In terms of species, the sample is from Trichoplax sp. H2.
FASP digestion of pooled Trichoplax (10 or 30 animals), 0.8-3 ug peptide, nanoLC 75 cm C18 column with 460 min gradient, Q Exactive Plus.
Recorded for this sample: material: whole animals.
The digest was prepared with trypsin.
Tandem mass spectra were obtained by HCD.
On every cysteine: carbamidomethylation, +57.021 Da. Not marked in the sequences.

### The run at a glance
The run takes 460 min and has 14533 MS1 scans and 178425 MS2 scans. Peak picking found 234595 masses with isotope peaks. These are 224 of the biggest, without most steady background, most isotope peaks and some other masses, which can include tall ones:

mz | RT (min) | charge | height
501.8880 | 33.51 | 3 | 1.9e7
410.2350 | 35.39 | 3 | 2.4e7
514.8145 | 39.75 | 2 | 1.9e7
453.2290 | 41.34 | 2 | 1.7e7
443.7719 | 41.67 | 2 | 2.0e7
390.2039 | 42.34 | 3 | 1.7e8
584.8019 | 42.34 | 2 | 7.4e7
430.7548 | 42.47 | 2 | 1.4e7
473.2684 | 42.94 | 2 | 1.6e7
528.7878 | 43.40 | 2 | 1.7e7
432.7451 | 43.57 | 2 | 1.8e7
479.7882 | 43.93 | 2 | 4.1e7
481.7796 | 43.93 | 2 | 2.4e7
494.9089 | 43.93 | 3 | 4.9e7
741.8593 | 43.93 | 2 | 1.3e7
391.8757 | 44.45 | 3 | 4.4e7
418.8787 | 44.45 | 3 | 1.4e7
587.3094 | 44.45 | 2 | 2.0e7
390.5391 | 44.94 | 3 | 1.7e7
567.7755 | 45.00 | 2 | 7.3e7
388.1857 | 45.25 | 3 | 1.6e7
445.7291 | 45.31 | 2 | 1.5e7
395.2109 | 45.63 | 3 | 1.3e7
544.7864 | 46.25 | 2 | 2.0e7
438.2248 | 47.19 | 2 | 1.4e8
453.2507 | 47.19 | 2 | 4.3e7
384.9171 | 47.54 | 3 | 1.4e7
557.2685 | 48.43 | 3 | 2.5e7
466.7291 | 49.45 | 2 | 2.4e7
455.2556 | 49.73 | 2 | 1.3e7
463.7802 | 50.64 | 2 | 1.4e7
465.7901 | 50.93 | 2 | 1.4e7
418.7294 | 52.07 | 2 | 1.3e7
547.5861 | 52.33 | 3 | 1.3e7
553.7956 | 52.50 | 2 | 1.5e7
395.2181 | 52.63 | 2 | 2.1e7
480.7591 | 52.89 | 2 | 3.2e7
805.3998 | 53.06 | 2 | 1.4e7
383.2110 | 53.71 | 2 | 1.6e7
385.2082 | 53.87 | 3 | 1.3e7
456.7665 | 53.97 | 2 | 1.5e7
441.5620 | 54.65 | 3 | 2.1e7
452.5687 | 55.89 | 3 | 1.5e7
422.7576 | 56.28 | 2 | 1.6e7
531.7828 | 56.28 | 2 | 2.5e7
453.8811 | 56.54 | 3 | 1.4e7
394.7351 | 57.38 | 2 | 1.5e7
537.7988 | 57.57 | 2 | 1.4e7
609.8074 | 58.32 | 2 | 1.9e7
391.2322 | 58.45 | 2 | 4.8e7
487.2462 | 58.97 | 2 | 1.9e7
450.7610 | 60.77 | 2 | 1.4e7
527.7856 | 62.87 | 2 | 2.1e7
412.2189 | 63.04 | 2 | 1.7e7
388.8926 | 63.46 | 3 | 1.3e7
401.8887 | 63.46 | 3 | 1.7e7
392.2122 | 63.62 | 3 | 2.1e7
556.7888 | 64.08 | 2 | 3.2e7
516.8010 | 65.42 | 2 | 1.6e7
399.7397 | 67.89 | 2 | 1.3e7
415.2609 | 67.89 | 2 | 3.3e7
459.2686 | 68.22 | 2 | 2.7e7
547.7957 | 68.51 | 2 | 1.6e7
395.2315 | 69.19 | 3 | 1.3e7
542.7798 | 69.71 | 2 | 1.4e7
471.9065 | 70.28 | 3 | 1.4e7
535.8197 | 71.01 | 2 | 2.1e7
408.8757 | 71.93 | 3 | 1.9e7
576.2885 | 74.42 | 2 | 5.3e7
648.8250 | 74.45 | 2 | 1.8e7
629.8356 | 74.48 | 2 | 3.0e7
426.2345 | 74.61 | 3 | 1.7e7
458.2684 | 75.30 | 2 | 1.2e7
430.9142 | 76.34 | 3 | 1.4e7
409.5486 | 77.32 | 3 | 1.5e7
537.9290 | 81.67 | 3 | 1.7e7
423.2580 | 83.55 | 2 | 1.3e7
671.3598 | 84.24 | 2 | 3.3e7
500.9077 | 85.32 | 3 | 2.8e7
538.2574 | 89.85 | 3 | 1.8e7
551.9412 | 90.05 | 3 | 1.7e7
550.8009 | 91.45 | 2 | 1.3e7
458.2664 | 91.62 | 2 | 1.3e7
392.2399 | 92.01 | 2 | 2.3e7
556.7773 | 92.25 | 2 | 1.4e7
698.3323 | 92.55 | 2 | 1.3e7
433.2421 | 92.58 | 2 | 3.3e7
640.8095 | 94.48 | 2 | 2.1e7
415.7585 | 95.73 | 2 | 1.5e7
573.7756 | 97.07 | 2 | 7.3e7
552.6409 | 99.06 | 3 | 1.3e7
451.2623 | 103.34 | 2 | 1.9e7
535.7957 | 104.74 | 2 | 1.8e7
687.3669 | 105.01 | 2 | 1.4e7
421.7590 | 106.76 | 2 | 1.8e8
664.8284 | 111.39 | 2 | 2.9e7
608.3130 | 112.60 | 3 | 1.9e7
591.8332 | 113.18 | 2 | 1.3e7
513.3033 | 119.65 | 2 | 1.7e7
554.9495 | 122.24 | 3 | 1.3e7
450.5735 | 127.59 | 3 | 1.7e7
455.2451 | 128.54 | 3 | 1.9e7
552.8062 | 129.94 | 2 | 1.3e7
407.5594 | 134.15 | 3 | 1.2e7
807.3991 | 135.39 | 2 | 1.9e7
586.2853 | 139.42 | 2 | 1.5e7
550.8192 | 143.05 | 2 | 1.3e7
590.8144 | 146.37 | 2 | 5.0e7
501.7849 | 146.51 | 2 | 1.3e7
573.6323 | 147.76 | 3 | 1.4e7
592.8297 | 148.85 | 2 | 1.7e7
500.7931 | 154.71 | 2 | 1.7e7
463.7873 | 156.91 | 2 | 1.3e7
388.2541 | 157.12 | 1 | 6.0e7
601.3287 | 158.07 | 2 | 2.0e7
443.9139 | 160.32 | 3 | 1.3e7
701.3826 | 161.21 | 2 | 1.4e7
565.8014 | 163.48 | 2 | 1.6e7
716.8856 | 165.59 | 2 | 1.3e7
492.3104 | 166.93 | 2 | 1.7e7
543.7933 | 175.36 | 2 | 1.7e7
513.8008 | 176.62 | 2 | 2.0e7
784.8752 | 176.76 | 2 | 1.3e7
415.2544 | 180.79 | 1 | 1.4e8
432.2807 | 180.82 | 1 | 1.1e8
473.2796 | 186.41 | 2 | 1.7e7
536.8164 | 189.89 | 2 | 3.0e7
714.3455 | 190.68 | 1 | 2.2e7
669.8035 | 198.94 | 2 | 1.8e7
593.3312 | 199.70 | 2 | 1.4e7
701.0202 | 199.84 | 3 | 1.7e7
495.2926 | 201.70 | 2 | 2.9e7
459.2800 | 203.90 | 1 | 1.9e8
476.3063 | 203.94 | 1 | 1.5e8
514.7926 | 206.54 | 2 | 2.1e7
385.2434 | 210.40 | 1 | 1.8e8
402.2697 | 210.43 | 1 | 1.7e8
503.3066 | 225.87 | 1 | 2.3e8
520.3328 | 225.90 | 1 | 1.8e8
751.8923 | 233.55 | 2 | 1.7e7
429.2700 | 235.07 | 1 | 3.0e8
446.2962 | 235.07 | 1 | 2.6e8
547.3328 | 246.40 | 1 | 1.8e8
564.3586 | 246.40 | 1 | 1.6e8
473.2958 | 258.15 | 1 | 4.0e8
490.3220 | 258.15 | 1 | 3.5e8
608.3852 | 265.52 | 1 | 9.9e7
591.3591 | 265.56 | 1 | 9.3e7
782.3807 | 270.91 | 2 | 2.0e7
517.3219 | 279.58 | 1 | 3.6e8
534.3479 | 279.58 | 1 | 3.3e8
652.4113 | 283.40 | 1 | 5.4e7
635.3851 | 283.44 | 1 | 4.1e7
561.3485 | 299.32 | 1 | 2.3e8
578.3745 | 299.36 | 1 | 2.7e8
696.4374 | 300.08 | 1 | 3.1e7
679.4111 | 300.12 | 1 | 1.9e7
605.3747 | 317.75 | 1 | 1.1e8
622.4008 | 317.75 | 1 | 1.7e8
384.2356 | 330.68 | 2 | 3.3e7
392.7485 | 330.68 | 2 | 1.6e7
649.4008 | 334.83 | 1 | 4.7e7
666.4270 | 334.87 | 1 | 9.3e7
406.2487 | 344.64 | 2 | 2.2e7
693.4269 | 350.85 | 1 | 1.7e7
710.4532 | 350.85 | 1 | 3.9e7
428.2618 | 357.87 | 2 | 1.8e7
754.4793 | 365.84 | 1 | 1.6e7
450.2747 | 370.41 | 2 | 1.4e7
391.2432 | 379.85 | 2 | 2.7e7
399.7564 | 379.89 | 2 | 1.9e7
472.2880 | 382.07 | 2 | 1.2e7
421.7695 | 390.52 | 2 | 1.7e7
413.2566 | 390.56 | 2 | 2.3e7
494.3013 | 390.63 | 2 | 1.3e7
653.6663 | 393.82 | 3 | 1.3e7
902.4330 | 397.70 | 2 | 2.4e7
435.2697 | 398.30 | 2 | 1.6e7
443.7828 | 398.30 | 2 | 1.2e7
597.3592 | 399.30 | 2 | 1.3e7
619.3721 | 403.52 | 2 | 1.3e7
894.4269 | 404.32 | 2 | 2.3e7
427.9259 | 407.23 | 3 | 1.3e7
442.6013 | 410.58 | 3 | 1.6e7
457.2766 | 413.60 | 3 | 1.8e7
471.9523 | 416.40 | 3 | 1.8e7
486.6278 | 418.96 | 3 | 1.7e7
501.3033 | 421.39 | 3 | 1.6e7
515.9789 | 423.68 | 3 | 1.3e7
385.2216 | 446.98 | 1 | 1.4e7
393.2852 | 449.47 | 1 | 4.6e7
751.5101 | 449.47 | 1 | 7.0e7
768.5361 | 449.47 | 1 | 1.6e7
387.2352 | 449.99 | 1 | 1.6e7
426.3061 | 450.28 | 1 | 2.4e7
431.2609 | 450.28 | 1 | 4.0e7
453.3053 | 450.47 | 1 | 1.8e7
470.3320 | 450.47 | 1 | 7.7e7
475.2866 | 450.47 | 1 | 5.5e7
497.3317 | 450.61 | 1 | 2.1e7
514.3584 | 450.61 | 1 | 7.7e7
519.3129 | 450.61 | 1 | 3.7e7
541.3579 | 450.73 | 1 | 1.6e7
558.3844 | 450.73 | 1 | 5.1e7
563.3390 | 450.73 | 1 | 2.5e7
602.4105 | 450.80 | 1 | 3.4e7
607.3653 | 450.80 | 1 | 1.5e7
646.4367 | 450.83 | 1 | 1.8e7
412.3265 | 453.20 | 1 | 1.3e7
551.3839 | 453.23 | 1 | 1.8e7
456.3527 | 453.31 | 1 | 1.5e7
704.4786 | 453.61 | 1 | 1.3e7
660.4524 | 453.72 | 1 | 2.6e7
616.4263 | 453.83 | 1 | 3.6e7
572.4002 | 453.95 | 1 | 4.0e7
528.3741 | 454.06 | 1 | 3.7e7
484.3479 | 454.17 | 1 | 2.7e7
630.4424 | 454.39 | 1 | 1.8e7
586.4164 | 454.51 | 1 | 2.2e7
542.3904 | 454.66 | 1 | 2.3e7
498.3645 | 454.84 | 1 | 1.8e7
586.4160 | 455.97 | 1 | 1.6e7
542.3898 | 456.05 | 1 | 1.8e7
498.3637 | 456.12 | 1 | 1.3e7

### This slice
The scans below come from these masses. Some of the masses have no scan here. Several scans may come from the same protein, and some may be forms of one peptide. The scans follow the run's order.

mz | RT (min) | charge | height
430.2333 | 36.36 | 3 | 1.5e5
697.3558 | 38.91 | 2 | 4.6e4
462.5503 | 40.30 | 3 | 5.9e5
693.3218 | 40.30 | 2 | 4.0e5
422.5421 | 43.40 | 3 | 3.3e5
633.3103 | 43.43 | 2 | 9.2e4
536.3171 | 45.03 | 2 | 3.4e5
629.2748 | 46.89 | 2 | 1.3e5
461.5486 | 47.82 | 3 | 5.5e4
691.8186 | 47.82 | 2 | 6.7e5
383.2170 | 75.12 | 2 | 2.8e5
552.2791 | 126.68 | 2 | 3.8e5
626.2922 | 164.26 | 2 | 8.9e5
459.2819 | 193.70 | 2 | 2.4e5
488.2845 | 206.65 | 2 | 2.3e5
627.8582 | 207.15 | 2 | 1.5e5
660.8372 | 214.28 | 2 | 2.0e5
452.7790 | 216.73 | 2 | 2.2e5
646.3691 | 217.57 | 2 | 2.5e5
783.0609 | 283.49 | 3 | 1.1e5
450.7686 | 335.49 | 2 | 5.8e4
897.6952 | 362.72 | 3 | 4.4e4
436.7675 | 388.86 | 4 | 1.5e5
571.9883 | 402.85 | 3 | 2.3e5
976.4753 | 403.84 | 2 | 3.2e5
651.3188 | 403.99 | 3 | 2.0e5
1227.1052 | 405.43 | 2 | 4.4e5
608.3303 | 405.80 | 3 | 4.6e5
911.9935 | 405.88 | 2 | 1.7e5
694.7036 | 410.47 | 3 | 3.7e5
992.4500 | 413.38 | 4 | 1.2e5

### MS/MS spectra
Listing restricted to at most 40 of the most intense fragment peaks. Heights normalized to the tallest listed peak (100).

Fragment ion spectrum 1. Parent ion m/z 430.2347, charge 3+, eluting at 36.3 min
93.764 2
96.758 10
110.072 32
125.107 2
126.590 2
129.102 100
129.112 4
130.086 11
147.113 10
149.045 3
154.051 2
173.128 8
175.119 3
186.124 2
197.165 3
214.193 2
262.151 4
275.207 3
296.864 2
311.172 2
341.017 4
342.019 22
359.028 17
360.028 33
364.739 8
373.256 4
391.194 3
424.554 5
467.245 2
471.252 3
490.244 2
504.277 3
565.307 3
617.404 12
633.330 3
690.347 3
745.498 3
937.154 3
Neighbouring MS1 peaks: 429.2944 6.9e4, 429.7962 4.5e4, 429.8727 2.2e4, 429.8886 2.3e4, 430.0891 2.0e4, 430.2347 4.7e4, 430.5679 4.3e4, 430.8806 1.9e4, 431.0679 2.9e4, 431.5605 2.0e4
Peak labels: p-NH3^3+ (424.554) | y2 (262.151) | imm R (129.112) | y4 (504.277) | y1 (175.119) | y3 (391.194) | b4 (471.252) | y6 (690.347) | y5 (633.330) | a2 (214.193)
First choice: KIDNKGEIESR (90%)
Protein: RGS domain-containing protein (TRIADDRAFT_53191, B3RNJ9, Trichoplax adhaerens)

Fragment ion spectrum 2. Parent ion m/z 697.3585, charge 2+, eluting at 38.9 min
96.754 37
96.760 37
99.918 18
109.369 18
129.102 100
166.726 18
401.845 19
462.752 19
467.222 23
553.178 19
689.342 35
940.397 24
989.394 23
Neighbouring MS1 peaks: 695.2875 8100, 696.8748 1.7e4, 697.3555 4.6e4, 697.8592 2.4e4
Peak labels: y3 (467.222)
First choice: KVLNDKNDEYR (60%)
Protein: TOG domain-containing protein (TRIADDRAFT_51271, B3RI53, Trichoplax adhaerens), if the peptide is right

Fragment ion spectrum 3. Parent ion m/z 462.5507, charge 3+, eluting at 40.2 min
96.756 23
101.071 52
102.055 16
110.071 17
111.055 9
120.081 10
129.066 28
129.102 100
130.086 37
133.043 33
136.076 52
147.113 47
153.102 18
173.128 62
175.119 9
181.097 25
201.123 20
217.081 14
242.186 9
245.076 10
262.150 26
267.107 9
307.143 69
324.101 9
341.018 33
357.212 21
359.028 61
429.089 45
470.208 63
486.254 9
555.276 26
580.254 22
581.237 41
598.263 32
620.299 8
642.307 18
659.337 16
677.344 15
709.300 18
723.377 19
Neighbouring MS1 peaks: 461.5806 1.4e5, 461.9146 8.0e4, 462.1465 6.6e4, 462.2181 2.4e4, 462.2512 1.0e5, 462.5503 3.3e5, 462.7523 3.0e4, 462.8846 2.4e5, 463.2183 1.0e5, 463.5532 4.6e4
Peak labels: y1-H2O (129.102) | y2 (307.143) | y3 (470.208) | imm Q (101.071) | imm Y (136.076) | y1 (147.113) | y4-NH3 (581.237) | y1-NH3 (130.086) | imm C(cam) (133.043) | y4 (598.263) | b5-H2O (555.276) | y4-H2O (580.254) | b3 (357.212) | b6-H2O (642.307) | y5-NH3 (709.300) | imm E (102.055) | b4 (486.254) | b2 (242.186)
First choice: KLDESSQQYCK (99%)
Protein: TOG domain-containing protein (TRIADDRAFT_51271, B3RI53, Trichoplax adhaerens)

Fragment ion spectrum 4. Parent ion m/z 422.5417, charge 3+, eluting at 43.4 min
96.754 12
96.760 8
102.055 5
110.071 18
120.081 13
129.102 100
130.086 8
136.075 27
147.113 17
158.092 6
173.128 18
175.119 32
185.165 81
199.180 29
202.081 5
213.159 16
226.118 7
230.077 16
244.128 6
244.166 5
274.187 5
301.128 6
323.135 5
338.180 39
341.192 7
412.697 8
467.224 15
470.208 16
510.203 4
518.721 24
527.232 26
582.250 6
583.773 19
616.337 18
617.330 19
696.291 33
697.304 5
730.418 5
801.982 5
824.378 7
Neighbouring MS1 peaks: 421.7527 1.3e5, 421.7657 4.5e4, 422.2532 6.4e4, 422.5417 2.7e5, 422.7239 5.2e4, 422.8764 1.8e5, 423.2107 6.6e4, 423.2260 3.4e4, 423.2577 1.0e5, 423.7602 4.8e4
Peak labels: a2 (185.165) | y2 (338.180) | y5 (696.291) | y1 (175.119) | imm Y (136.075) | y8^2+ (527.232) | y8-NH3^2+ (518.721) | y9^2+ (583.773) | b2 (213.159) | ND internal (230.077) | y7^2+ (470.208) | y3 (467.224) | y6^2+ (412.697) | y6 (824.378) | DK internal (244.128) | y4 (582.250) | y1-NH3 (158.092) | ND-CO internal (202.081) | imm E (102.055)
First choice: VLNDKNDEYR (99%)
Protein: TOG domain-containing protein (TRIADDRAFT_51271, B3RI53, Trichoplax adhaerens)

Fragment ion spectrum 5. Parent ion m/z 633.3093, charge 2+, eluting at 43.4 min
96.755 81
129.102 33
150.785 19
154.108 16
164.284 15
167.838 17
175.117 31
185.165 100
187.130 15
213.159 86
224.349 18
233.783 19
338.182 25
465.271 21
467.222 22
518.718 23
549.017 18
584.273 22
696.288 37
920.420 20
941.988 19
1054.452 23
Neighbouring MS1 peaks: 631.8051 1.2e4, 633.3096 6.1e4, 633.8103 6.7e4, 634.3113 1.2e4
The same neutral mass as scan 4, in a different charge state and at about the same time. Shared peaks include that scan's b2, y1, y2, y3 and y5.
Peak labels: a2 (185.165) | b2 (213.159) | y5 (696.288) | y1 (175.117) | y2 (338.182) | y8-NH3^2+ (518.718) | y3 (467.222)
First choice: VLNDKNDEYR (99%)
Protein: TOG domain-containing protein (TRIADDRAFT_51271, B3RI53, Trichoplax adhaerens)

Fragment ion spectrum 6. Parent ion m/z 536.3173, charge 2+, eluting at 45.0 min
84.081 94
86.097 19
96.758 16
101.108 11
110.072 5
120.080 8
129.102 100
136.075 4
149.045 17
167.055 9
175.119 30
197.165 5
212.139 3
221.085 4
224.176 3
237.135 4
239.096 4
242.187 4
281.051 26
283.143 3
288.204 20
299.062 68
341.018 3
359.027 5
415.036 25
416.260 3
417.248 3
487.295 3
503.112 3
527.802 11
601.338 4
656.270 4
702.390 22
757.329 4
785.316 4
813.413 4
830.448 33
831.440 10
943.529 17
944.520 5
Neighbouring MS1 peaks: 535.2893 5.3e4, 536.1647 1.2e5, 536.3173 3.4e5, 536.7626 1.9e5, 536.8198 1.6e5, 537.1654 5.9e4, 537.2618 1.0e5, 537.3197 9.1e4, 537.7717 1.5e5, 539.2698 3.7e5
Peak labels: imm K-NH3 (84.081) | y7 (830.448) | y1 (175.119) | y6 (702.390) | y2 (288.204) | imm L/I (86.097) | y8 (943.529) | a1 (101.108) | p-NH3^2+ (527.802) | y5 (601.338) | y7-NH3 (813.413) | b2 (242.187) | b2-H2O (224.176) | y3 (416.260) | y4 (487.295)
First choice: KLQTNAQLR (99%)
Protein: TOG domain-containing protein (TRIADDRAFT_51271, B3RI53, Trichoplax adhaerens)

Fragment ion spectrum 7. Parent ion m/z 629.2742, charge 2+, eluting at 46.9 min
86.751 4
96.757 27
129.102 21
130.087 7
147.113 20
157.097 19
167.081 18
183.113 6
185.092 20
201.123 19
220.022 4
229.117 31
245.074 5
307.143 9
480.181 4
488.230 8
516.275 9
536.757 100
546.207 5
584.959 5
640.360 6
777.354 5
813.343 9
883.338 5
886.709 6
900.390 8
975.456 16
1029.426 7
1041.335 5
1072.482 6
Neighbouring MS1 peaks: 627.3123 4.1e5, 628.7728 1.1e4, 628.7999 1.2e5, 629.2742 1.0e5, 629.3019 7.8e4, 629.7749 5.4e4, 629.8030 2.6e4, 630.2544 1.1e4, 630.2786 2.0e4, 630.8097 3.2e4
Relative to scan 3, the neutral mass is about 128.10 Da lighter. Recurring here: that scan's y1 and y2. Moved by the same mass: that scan's b3 to 229.117 (b2 here).
Peak labels: b2 (229.117) | y1-H2O (129.102) | y1 (147.113) | a2 (201.123) | y2 (307.143) | y6 (813.343) | y7 (900.390) | y1-NH3 (130.087) | y8 (1029.426)
First choice: LDESSQQYCK (99%)
Protein: TOG domain-containing protein (TRIADDRAFT_51271, B3RI53, Trichoplax adhaerens)

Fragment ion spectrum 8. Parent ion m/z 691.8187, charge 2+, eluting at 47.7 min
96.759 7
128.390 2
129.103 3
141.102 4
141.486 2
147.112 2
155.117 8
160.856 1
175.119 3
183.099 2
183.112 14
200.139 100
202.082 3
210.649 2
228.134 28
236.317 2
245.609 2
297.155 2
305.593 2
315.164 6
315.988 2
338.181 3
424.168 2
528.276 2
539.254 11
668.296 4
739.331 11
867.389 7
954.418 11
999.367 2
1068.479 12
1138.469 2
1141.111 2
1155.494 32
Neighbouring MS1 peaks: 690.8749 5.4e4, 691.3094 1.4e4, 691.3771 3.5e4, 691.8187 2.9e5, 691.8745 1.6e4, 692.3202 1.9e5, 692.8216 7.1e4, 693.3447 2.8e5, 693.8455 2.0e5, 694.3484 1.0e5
Peak labels: a2 (200.139) | y10 (1155.494) | b2 (228.134) | y9 (1068.479) | y6 (739.331) | y8 (954.418) | y4 (539.254) | y7 (867.389) | b3 (315.164) | y5 (668.296) | y1 (175.119) | SN internal (202.082) | y2 (338.181) | b3-H2O (297.155) | y10-NH3 (1138.469)
First choice: NISNSQAESNYR (99%)
Protein: TOG domain-containing protein (TRIADDRAFT_51271, B3RI53, Trichoplax adhaerens)

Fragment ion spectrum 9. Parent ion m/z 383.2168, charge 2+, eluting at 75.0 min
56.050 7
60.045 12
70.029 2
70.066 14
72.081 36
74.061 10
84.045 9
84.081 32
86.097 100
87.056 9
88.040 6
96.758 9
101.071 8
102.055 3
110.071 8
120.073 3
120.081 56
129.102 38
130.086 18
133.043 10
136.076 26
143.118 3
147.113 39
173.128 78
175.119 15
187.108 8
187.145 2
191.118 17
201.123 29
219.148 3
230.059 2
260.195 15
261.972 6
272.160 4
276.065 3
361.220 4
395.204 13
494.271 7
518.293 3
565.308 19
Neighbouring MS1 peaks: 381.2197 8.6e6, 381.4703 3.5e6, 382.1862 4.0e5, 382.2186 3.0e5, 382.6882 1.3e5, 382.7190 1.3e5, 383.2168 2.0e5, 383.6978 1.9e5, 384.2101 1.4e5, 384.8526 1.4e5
Peak labels: imm L/I (86.097) | a2 (173.128) | imm V (72.081) | b2 (201.123) | imm Y (136.076) | y5 (565.308) | y1 (175.119) | y3 (395.204) | a1 (60.045) | y4 (494.271) | b3 (272.160)
First choice: SLAVGYR (95%)
Protein: Uncharacterized protein (TRIADDRAFT_61578, B3SBD7, Trichoplax adhaerens)

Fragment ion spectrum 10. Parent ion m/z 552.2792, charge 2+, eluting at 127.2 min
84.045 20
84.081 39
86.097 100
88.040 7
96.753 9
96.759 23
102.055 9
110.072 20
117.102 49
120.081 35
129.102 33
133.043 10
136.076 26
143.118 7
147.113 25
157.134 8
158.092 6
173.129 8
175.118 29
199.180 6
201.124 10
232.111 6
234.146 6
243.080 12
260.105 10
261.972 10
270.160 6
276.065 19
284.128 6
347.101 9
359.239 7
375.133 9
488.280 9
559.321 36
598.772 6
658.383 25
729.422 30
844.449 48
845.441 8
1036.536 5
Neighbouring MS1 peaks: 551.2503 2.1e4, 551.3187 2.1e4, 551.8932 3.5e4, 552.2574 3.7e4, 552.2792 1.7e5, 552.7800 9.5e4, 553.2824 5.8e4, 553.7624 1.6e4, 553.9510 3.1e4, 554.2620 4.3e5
Peak labels: imm L/I (86.097) | y8 (844.449) | y5 (559.321) | y7 (729.422) | y1 (175.118) | y6 (658.383) | imm E-H2O (84.045) | CD internal (276.065) | imm C(cam) (133.043) | b2 (260.105) | imm E (102.055) | CDA internal (347.101) | b3 (375.133) | y4 (488.280) | y3 (359.239) | imm D (88.040) | y1-NH3 (158.092) | a2 (232.111)
First choice: VCDAVAELAR (99%)
Protein: TOG domain-containing protein (TRIADDRAFT_51271, B3RI53, Trichoplax adhaerens)

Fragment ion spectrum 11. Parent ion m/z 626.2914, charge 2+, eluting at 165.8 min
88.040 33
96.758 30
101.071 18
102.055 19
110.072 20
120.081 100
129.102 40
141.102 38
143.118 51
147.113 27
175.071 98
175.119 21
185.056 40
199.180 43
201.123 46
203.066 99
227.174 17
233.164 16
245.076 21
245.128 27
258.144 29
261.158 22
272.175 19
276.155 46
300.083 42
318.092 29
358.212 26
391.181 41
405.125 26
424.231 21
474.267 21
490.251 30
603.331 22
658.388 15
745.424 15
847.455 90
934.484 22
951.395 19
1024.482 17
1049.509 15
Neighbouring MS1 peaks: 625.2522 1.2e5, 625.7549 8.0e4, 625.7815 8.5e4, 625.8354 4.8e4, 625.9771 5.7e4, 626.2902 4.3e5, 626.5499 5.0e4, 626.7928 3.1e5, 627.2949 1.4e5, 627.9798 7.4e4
Peak labels: imm F (120.081) | b2 (203.066) | a2 (175.071) | y7 (847.455) | y2 (276.155) | b3-H2O (300.083) | y3 (391.181) | y1-H2O (129.102) | b2-H2O (185.056) | a1 (88.040) | y4 (490.251) | b3 (318.092) | y2-H2O (258.144) | PF internal (245.128) | y1 (147.113) | PFI internal (358.212) | b4 (405.125) | y5 (603.331) | FI internal (261.158) | y8 (934.484) | DE internal (245.076) | y7^2+ (424.231) | imm E (102.055) | FI-CO internal (233.164) | y9 (1049.509)
First choice: DSDSPFIVDEK (99%)
Protein: Uncharacterized protein (TRIADDRAFT_61578, B3SBD7, Trichoplax adhaerens)

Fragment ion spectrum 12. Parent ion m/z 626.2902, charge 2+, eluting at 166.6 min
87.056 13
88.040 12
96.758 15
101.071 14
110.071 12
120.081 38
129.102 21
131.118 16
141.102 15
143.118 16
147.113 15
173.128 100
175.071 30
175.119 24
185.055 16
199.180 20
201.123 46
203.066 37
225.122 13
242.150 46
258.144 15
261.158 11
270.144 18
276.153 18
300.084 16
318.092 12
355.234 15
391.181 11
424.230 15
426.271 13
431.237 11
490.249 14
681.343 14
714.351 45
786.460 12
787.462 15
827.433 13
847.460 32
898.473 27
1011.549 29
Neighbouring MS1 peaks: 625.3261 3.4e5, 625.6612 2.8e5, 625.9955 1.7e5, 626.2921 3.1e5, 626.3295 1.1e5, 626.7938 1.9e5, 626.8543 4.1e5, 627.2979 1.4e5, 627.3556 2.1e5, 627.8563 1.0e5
The same precursor as scan 11. Shared peaks include scan 11's b2, b3, y1, y2, y3, y4, y7 and y7^2+.
Peak labels: imm F (120.081) | b2 (203.066) | y7 (847.460) | a2 (175.071) | y1-H2O (129.102) | y2 (276.153) | b3-H2O (300.084) | b2-H2O (185.055) | y1 (147.113) | y7^2+ (424.230) | y2-H2O (258.144) | y4 (490.249) | a1 (88.040) | b3 (318.092) | y3 (391.181)
First choice: DSDSPFIVDEK (99%)
Protein: Uncharacterized protein (TRIADDRAFT_61578, B3SBD7, Trichoplax adhaerens)
Another precursor seems to contribute: IQIALPNEQAR, 2+, precursor 626.85. Ions: y1 (175.119) | b2 (242.150) | b3 (355.234) | b4 (426.271) | y6 (714.351) | y7 (827.433) | y8 (898.473) | y9 (1011.549)

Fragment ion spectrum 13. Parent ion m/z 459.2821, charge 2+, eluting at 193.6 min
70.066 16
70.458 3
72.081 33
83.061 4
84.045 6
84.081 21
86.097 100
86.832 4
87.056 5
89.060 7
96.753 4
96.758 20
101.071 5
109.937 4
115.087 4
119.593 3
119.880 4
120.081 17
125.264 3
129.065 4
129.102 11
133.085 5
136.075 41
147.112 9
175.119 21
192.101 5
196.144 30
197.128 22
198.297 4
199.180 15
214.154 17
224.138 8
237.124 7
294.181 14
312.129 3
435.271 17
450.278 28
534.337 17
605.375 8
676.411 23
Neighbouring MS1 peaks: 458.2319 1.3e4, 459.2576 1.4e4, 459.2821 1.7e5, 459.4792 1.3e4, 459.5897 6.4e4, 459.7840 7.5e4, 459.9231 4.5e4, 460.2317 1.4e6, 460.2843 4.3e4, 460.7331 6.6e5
Peak labels: imm L/I (86.097) | imm V (72.081) | p-H2O^2+ (450.278) | y6 (676.411) | y1 (175.119) | a2 (214.154) | y3 (435.271) | imm F (120.081) | y4 (534.337) | b2-H2O (224.138) | y5 (605.375) | imm Q-NH3 (84.045) | a1 (101.071)
First choice: QLAAVLFR (99%)
Protein: TOG domain-containing protein (TRIADDRAFT_51271, B3RI53, Trichoplax adhaerens)

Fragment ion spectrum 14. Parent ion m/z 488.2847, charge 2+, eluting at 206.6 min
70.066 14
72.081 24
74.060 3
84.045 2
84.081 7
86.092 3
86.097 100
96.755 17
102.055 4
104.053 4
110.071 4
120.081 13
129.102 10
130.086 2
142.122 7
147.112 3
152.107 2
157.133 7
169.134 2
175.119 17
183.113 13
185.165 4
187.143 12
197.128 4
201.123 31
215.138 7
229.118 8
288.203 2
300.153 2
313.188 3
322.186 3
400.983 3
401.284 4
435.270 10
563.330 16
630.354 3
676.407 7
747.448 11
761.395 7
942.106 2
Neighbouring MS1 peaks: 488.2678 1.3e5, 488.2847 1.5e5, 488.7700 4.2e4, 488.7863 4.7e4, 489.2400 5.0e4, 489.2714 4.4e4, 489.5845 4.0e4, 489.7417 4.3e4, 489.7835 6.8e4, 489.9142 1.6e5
Peak labels: imm L/I (86.097) | a2 (201.123) | imm V (72.081) | y1 (175.119) | y4 (563.330) | imm F (120.081) | y6 (747.448) | y3 (435.270) | b2 (229.118) | y5 (676.407) | a1 (102.055) | ALQ internal (313.188) | y2 (322.186) | imm E-H2O (84.045) | b3 (300.153)
First choice: EVALQIFR (99%)
Protein: TOG domain-containing protein (TRIADDRAFT_51271, B3RI53, Trichoplax adhaerens)

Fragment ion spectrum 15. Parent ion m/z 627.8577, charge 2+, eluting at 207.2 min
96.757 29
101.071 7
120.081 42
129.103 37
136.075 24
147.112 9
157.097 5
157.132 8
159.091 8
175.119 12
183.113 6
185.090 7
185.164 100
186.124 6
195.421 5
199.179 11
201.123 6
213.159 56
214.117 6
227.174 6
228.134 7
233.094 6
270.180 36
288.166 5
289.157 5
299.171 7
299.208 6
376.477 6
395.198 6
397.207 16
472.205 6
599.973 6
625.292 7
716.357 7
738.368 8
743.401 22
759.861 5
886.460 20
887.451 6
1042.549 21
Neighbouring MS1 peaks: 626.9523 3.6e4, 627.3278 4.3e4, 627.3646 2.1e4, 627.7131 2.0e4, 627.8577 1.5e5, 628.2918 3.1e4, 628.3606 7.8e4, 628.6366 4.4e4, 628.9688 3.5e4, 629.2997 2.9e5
Peak labels: a2 (185.164) | b2 (213.159) | y1-H2O (129.103) | b3 (270.180) | imm Y (136.075) | y10 (1042.549) | y8 (886.460) | y3 (397.207) | y1 (147.112) | y6 (716.357) | GIG internal (228.134) | GVG internal (214.117) | VG internal (157.097)
First choice: LVGVGIGYVYSK (99%)
Protein: Uncharacterized protein (TRIADDRAFT_61578, B3SBD7, Trichoplax adhaerens)

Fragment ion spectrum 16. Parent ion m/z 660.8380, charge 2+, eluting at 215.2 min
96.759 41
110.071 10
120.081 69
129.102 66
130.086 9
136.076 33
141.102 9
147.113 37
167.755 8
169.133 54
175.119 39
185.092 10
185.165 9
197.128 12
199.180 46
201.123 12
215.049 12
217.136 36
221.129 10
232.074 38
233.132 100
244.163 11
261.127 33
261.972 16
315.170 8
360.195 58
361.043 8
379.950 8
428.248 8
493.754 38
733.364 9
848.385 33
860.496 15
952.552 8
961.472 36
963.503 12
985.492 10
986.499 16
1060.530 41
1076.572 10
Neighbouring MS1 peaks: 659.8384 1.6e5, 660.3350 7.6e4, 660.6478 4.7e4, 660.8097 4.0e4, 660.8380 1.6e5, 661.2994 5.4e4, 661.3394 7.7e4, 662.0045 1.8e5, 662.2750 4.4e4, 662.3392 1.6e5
Peak labels: a2 (233.132) | b3 (360.195) | y9 (1060.530) | y1 (175.119) | y8 (961.472) | b2 (261.127) | y7 (848.385) | b2-CH4SO (197.128) | y6 (733.364)
First choice: M(ox)IVIDDVACLR (99%)
Protein: Uncharacterized protein (TRIADDRAFT_61578, B3SBD7, Trichoplax adhaerens)

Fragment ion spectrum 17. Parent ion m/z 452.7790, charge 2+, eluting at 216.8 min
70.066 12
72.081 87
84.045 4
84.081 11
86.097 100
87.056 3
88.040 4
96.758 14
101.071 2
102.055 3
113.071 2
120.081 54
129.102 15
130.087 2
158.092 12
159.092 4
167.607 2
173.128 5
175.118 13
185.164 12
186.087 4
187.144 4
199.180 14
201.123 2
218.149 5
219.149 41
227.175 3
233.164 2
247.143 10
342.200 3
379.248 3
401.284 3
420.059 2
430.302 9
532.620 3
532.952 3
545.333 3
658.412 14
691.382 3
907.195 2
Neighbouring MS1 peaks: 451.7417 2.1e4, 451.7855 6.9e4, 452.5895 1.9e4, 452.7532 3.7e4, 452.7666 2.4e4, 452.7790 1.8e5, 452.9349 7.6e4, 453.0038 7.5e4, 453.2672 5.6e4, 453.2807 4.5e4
Peak labels: imm L/I (86.097) | imm V (72.081) | imm F (120.081) | a2 (219.149) | y1-H2O (129.102) | y6 (658.412) | imm K-NH3 (84.081) | b2 (247.143) | y4 (430.302) | y2 (218.149) | imm D (88.040) | LDL internal (342.200) | y5 (545.333) | y2-NH3 (201.123) | y1-NH3 (130.087)
First choice: VFLDLVAK (95%)
Protein: Uncharacterized protein (TRIADDRAFT_61578, B3SBD7, Trichoplax adhaerens)

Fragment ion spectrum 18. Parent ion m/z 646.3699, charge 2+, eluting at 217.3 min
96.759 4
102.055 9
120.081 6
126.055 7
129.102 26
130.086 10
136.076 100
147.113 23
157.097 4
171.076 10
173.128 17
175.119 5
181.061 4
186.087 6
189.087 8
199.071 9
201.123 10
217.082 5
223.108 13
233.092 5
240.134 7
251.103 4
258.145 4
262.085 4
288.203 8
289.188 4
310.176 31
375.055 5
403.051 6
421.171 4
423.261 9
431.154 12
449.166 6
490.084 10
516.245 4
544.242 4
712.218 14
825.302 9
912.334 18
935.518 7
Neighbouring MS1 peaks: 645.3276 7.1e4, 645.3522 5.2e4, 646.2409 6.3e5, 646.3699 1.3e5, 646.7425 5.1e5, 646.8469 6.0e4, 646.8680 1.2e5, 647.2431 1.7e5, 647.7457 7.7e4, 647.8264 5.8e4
Peak labels: imm Y (136.076) | a2 (129.102) | y1 (147.113) | y2-NH3 (201.123) | y1-NH3 (130.086) | imm E (102.055) | y8 (935.518) | b3-H2O (240.134) | y3 (289.188) | b2 (157.097) | b3 (258.145) | EQY internal (421.171)
First choice: GVTVEQYILAAK (90%)
Protein: Uncharacterized protein (TRIADDRAFT_61578, B3SBD7, Trichoplax adhaerens)

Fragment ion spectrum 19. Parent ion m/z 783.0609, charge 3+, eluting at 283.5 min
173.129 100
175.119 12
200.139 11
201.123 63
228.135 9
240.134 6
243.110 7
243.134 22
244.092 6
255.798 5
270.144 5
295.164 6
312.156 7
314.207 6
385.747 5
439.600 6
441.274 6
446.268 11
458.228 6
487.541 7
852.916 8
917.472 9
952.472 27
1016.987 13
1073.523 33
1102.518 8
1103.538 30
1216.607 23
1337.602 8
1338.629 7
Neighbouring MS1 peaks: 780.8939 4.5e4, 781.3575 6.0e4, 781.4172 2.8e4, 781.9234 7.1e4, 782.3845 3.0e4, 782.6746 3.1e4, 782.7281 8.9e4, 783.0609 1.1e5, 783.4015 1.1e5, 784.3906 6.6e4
Peak labels: no ion series assigned
First choice: no peptide assigned

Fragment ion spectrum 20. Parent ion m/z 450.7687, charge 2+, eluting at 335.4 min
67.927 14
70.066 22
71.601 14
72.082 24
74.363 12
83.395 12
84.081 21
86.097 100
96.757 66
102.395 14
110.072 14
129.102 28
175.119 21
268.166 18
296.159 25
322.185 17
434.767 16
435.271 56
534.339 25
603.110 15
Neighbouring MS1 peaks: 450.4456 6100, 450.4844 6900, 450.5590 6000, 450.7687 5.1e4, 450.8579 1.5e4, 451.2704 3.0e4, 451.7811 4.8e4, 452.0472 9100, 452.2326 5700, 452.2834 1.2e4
Against scan 13, this peptide measures about 17.03 Da lighter. Recurring here: that scan's y1, y3 and y4.
Peak labels: imm L/I (86.097) | y3 (435.271) | y4 (534.339) | b3 (296.159) | imm V (72.082) | y1 (175.119) | a3 (268.166) | y2 (322.185)
First choice: (pyro)-QLAAVLFR (99%)
Protein: TOG domain-containing protein (TRIADDRAFT_51271, B3RI53, Trichoplax adhaerens)

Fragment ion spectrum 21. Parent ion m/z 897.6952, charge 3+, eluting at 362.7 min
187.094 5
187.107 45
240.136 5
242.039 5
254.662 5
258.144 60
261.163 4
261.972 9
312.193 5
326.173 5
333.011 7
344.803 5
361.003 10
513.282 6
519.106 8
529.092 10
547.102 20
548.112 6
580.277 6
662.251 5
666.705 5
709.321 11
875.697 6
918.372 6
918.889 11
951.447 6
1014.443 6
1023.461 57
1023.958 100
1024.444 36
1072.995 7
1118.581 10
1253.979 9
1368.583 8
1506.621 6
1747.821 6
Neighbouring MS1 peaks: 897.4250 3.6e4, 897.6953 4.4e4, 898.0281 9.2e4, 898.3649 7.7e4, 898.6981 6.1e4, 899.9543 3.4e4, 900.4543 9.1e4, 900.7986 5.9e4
Peak labels: no ion series assigned
First choice: none found

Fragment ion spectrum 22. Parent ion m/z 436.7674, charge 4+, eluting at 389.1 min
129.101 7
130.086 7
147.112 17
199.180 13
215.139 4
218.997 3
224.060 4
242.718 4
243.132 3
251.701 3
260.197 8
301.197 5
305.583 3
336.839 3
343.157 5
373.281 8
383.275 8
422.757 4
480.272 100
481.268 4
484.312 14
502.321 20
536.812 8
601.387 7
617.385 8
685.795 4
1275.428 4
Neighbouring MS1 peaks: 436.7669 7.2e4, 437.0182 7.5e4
Peak labels: b8^2+ (480.272) | y4 (502.321) | y1 (147.112) | y4-H2O (484.312) | a2 (199.180) | b9^2+ (536.812) | b5 (617.385) | b3 (383.275) | y2 (260.197) | y3 (373.281) | y5 (601.387) | y1-NH3 (130.086) | y1-H2O (129.101) | LND internal (343.157) | y5^2+ (301.197) | EL-CO internal (215.139) | b7^2+ (422.757) | EL internal (243.132)
First choice: IIRPHLNDLAVELIK (99%)
Protein: TOG domain-containing protein (TRIADDRAFT_51271, B3RI53, Trichoplax adhaerens)

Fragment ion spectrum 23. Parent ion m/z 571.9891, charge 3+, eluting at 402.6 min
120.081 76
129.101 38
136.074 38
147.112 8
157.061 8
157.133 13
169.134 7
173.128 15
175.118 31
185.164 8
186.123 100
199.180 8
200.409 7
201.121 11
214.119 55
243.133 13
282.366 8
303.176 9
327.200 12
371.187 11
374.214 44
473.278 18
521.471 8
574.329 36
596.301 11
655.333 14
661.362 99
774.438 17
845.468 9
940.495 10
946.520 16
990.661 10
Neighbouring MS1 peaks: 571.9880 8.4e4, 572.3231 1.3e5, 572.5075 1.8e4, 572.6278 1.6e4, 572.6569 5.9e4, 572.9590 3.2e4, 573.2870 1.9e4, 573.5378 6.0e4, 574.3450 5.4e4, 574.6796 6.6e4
Peak labels: a2 (186.123) | y6 (661.362) | b2 (214.119) | y3 (374.214) | y5 (574.329) | y1 (175.118) | y4 (473.278) | y7 (774.438) | y9 (946.520) | IS-CO internal (173.128) | b6 (655.333) | LE internal (243.133) | b3 (327.200) | LEQ internal (371.187) | IS internal (201.121) | b9 (940.495) | y2 (303.176) | y8 (845.468)
First choice: NVLEQAITAISTVAQR (99%)
Protein: TOG domain-containing protein (TRIADDRAFT_51271, B3RI53, Trichoplax adhaerens)

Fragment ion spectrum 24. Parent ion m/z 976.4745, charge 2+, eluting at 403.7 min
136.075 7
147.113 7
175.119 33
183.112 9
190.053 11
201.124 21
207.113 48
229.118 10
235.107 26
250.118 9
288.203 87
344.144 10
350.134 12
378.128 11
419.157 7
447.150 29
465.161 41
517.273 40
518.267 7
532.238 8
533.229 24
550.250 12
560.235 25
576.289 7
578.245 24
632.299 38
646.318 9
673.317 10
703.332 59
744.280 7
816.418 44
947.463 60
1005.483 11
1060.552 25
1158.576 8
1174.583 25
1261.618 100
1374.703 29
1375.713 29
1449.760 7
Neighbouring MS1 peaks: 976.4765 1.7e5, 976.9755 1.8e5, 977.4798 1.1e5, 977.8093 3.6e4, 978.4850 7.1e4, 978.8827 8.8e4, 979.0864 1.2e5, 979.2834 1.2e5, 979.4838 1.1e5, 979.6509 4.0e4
Peak labels: y11 (1261.618) | y2 (288.203) | y8 (947.463) | y6 (703.332) | a2 (207.113) | y7 (816.418) | b4 (465.161) | y4 (517.273) | y5 (632.299) | y1 (175.119) | b4-H2O (447.150) | y12 isotope (1375.713) | y12 (1374.703) | b2 (235.107) | y10 (1174.583) | y9 (1060.552) | b5-H2O (560.235) | b5 (578.245) | LS internal (201.124) | a5 (550.250) | b3 (350.134) | b9 (1005.483) | FDD internal (378.128) | b6-H2O (673.317) | DL internal (229.118) | DDL internal (344.144) | LS-H2O internal (183.112)
First choice: SFDDLLSNLMLADNDIR (99%)
Protein: TOG domain-containing protein (TRIADDRAFT_51271, B3RI53, Trichoplax adhaerens)

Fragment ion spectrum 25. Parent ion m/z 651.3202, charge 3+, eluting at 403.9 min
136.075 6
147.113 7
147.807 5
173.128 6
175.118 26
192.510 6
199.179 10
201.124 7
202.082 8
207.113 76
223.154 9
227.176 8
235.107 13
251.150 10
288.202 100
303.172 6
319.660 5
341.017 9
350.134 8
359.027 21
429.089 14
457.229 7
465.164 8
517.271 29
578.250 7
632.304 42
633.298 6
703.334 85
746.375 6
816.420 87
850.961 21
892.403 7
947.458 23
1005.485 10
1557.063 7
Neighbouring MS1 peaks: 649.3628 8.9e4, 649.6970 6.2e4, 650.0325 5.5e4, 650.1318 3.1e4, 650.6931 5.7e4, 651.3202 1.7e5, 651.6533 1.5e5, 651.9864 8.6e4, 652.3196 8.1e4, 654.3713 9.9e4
The same neutral mass as scan 24, at another charge and at about the same time. Recurring here: scan 24's b9, y1, y2, y4, y5, y6, y7 and y8.
Peak labels: y2 (288.202) | y7 (816.420) | y6 (703.334) | a2 (207.113) | y5 (632.304) | y4 (517.271) | y1 (175.118) | y8 (947.458) | b2 (235.107) | LL-CO internal (199.179) | b9 (1005.485) | b4 (465.164) | SN internal (202.082) | b3 (350.134) | LL internal (227.176) | b8 (892.403) | LS internal (201.124) | DDLL internal (457.229) | b5 (578.250) | LS-CO internal (173.128)
First choice: SFDDLLSNLMLADNDIR (99%)
Protein: TOG domain-containing protein (TRIADDRAFT_51271, B3RI53, Trichoplax adhaerens)

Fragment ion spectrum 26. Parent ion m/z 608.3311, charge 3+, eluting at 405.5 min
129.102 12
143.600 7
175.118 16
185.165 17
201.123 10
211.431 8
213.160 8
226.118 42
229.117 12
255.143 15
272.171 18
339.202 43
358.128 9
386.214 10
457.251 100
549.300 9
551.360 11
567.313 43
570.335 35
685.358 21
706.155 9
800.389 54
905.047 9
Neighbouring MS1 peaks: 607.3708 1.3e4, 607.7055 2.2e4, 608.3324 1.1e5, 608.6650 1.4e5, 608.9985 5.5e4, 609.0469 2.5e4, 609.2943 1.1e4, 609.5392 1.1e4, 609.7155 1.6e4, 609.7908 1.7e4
Peak labels: y4 (457.251) | y7 (800.389) | PQLLD internal (567.313) | LPQ internal (339.202) | PQ internal (226.118) | y5 (570.335) | y6 (685.358) | y2 (272.171) | a2 (185.165) | y1 (175.118) | y2-NH3 (255.143) | LD internal (229.117) | b5 (551.360) | LD-CO internal (201.123) | y3 (386.214) | b2 (213.160)
First choice: VLPQLLDLMDDIANPR (99%)
Protein: TOG domain-containing protein (TRIADDRAFT_51271, B3RI53, Trichoplax adhaerens)

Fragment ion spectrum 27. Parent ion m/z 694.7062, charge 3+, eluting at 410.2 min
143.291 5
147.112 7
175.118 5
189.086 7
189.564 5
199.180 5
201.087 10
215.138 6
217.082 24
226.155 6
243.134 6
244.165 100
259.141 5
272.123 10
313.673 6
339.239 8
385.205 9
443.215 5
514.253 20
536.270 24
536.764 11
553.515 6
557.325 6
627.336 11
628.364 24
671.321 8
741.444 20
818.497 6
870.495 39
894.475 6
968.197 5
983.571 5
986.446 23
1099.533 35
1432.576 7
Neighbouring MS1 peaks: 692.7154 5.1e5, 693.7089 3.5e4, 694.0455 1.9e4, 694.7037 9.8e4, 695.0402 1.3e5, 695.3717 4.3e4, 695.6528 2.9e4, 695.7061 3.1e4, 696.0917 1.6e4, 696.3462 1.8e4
Peak labels: y2 (244.165) | y8 (870.495) | b10 (1099.533) | y6 (628.364) | b2 (217.082) | b9 (986.446) | y7 (741.444) | AEA internal (272.123) | AE internal (201.087) | IAEA internal (385.205) | y3-H2O (339.239) | b12^2+ (671.321) | a2 (189.086) | y1 (147.112) | IE-CO internal (215.138) | y2-H2O (226.155) | y15^2+ (818.497) | IE internal (243.134) | y5 (557.325) | y9 (983.571) | EIAE internal (443.215)
First choice: TDDDSPLKNLIEIAEAIPK (99%)
Protein: TOG domain-containing protein (TRIADDRAFT_51271, B3RI53, Trichoplax adhaerens)

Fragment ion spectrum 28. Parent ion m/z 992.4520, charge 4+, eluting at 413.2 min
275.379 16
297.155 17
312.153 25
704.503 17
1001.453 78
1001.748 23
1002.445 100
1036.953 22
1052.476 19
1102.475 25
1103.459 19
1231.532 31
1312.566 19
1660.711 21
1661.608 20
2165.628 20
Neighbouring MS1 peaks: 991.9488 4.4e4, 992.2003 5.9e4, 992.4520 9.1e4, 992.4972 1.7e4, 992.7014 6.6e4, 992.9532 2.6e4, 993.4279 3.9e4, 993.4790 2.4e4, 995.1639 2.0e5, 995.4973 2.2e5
Peak labels: y16^2+ (1001.453) | b3-H2O (312.153) | y18^2+ (1102.475) | y17^2+ (1036.953) | y13 (1660.711) | y22^2+ (1312.566)
First choice: VTEVTAGENVINNYGEAMAPIMDCMMQLYEDAEKK at M+2 (55%)
Protein: Uncharacterized protein (TRIADDRAFT_61578, B3SBD7, Trichoplax adhaerens), if the peptide is right

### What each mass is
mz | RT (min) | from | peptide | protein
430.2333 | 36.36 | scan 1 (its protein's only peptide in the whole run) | KIDNKGEIESR | RGS domain-containing protein (B3RNJ9) (rests on one peptide)
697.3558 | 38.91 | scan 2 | KVLNDKNDEYR (uncertain) | TOG domain-containing protein (B3RI53), if the peptide is right
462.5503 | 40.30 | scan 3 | KLDESSQQYCK | TOG domain-containing protein (B3RI53)
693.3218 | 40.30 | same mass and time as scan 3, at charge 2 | KLDESSQQYCK | TOG domain-containing protein (B3RI53)
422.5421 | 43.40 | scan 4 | VLNDKNDEYR | TOG domain-containing protein (B3RI53)
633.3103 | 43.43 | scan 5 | VLNDKNDEYR | TOG domain-containing protein (B3RI53)
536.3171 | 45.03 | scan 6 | KLQTNAQLR | TOG domain-containing protein (B3RI53)
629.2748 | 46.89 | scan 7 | LDESSQQYCK | TOG domain-containing protein (B3RI53)
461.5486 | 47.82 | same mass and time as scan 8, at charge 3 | NISNSQAESNYR | TOG domain-containing protein (B3RI53)
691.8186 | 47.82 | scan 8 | NISNSQAESNYR | TOG domain-containing protein (B3RI53)
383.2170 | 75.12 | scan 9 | SLAVGYR | Uncharacterized protein (B3SBD7)
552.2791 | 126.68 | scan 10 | VCDAVAELAR | TOG domain-containing protein (B3RI53)
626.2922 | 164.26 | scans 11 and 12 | DSDSPFIVDEK | Uncharacterized protein (B3SBD7)
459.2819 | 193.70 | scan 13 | QLAAVLFR | TOG domain-containing protein (B3RI53)
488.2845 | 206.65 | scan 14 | EVALQIFR | TOG domain-containing protein (B3RI53)
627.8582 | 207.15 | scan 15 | LVGVGIGYVYSK | Uncharacterized protein (B3SBD7)
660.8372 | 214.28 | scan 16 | M(ox)IVIDDVACLR | Uncharacterized protein (B3SBD7)
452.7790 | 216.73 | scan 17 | VFLDLVAK | Uncharacterized protein (B3SBD7)
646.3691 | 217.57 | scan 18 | GVTVEQYILAAK | Uncharacterized protein (B3SBD7)
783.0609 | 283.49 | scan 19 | unknown | -
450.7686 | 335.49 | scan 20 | (pyro)-QLAAVLFR | TOG domain-containing protein (B3RI53)
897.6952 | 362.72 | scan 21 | unknown | -
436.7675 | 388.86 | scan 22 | IIRPHLNDLAVELIK | TOG domain-containing protein (B3RI53)
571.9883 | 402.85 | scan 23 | NVLEQAITAISTVAQR | TOG domain-containing protein (B3RI53)
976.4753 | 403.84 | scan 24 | SFDDLLSNLMLADNDIR | TOG domain-containing protein (B3RI53)
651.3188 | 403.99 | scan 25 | SFDDLLSNLMLADNDIR | TOG domain-containing protein (B3RI53)
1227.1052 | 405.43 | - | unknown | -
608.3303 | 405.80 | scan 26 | VLPQLLDLMDDIANPR | TOG domain-containing protein (B3RI53)
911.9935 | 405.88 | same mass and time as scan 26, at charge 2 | VLPQLLDLMDDIANPR | TOG domain-containing protein (B3RI53)
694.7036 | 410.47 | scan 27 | TDDDSPLKNLIEIAEAIPK | TOG domain-containing protein (B3RI53)
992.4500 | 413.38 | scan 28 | VTEVTAGENVINNYGEAMAPIMDCMMQLYEDAEKK at M+2 (uncertain) | Uncharacterized protein (B3SBD7), if the peptide is right

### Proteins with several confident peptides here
- Scans 3, 4, 5, 6, 7, 8, 10, 13, 14, 20, 22, 23, 24, 25, 26 and 27: 13 peptides of TOG domain-containing protein (TRIADDRAFT_51271, B3RI53, Trichoplax adhaerens). These scans cover residues 6-22, 55-62, 64-84, 103-112, 143-150, 225-270, 437-452, 502-517 and 785-793 of its 1058 residues. Scan 2 may belong here too.
- Scans 9, 11, 12, 15, 16, 17 and 18: 6 peptides of Uncharacterized protein (TRIADDRAFT_61578, B3SBD7, Trichoplax adhaerens). These scans cover residues 19-29, 64-75, 98-109, 152-162, 204-210 and 227-234 of its 252 residues. Scan 28 may belong here too.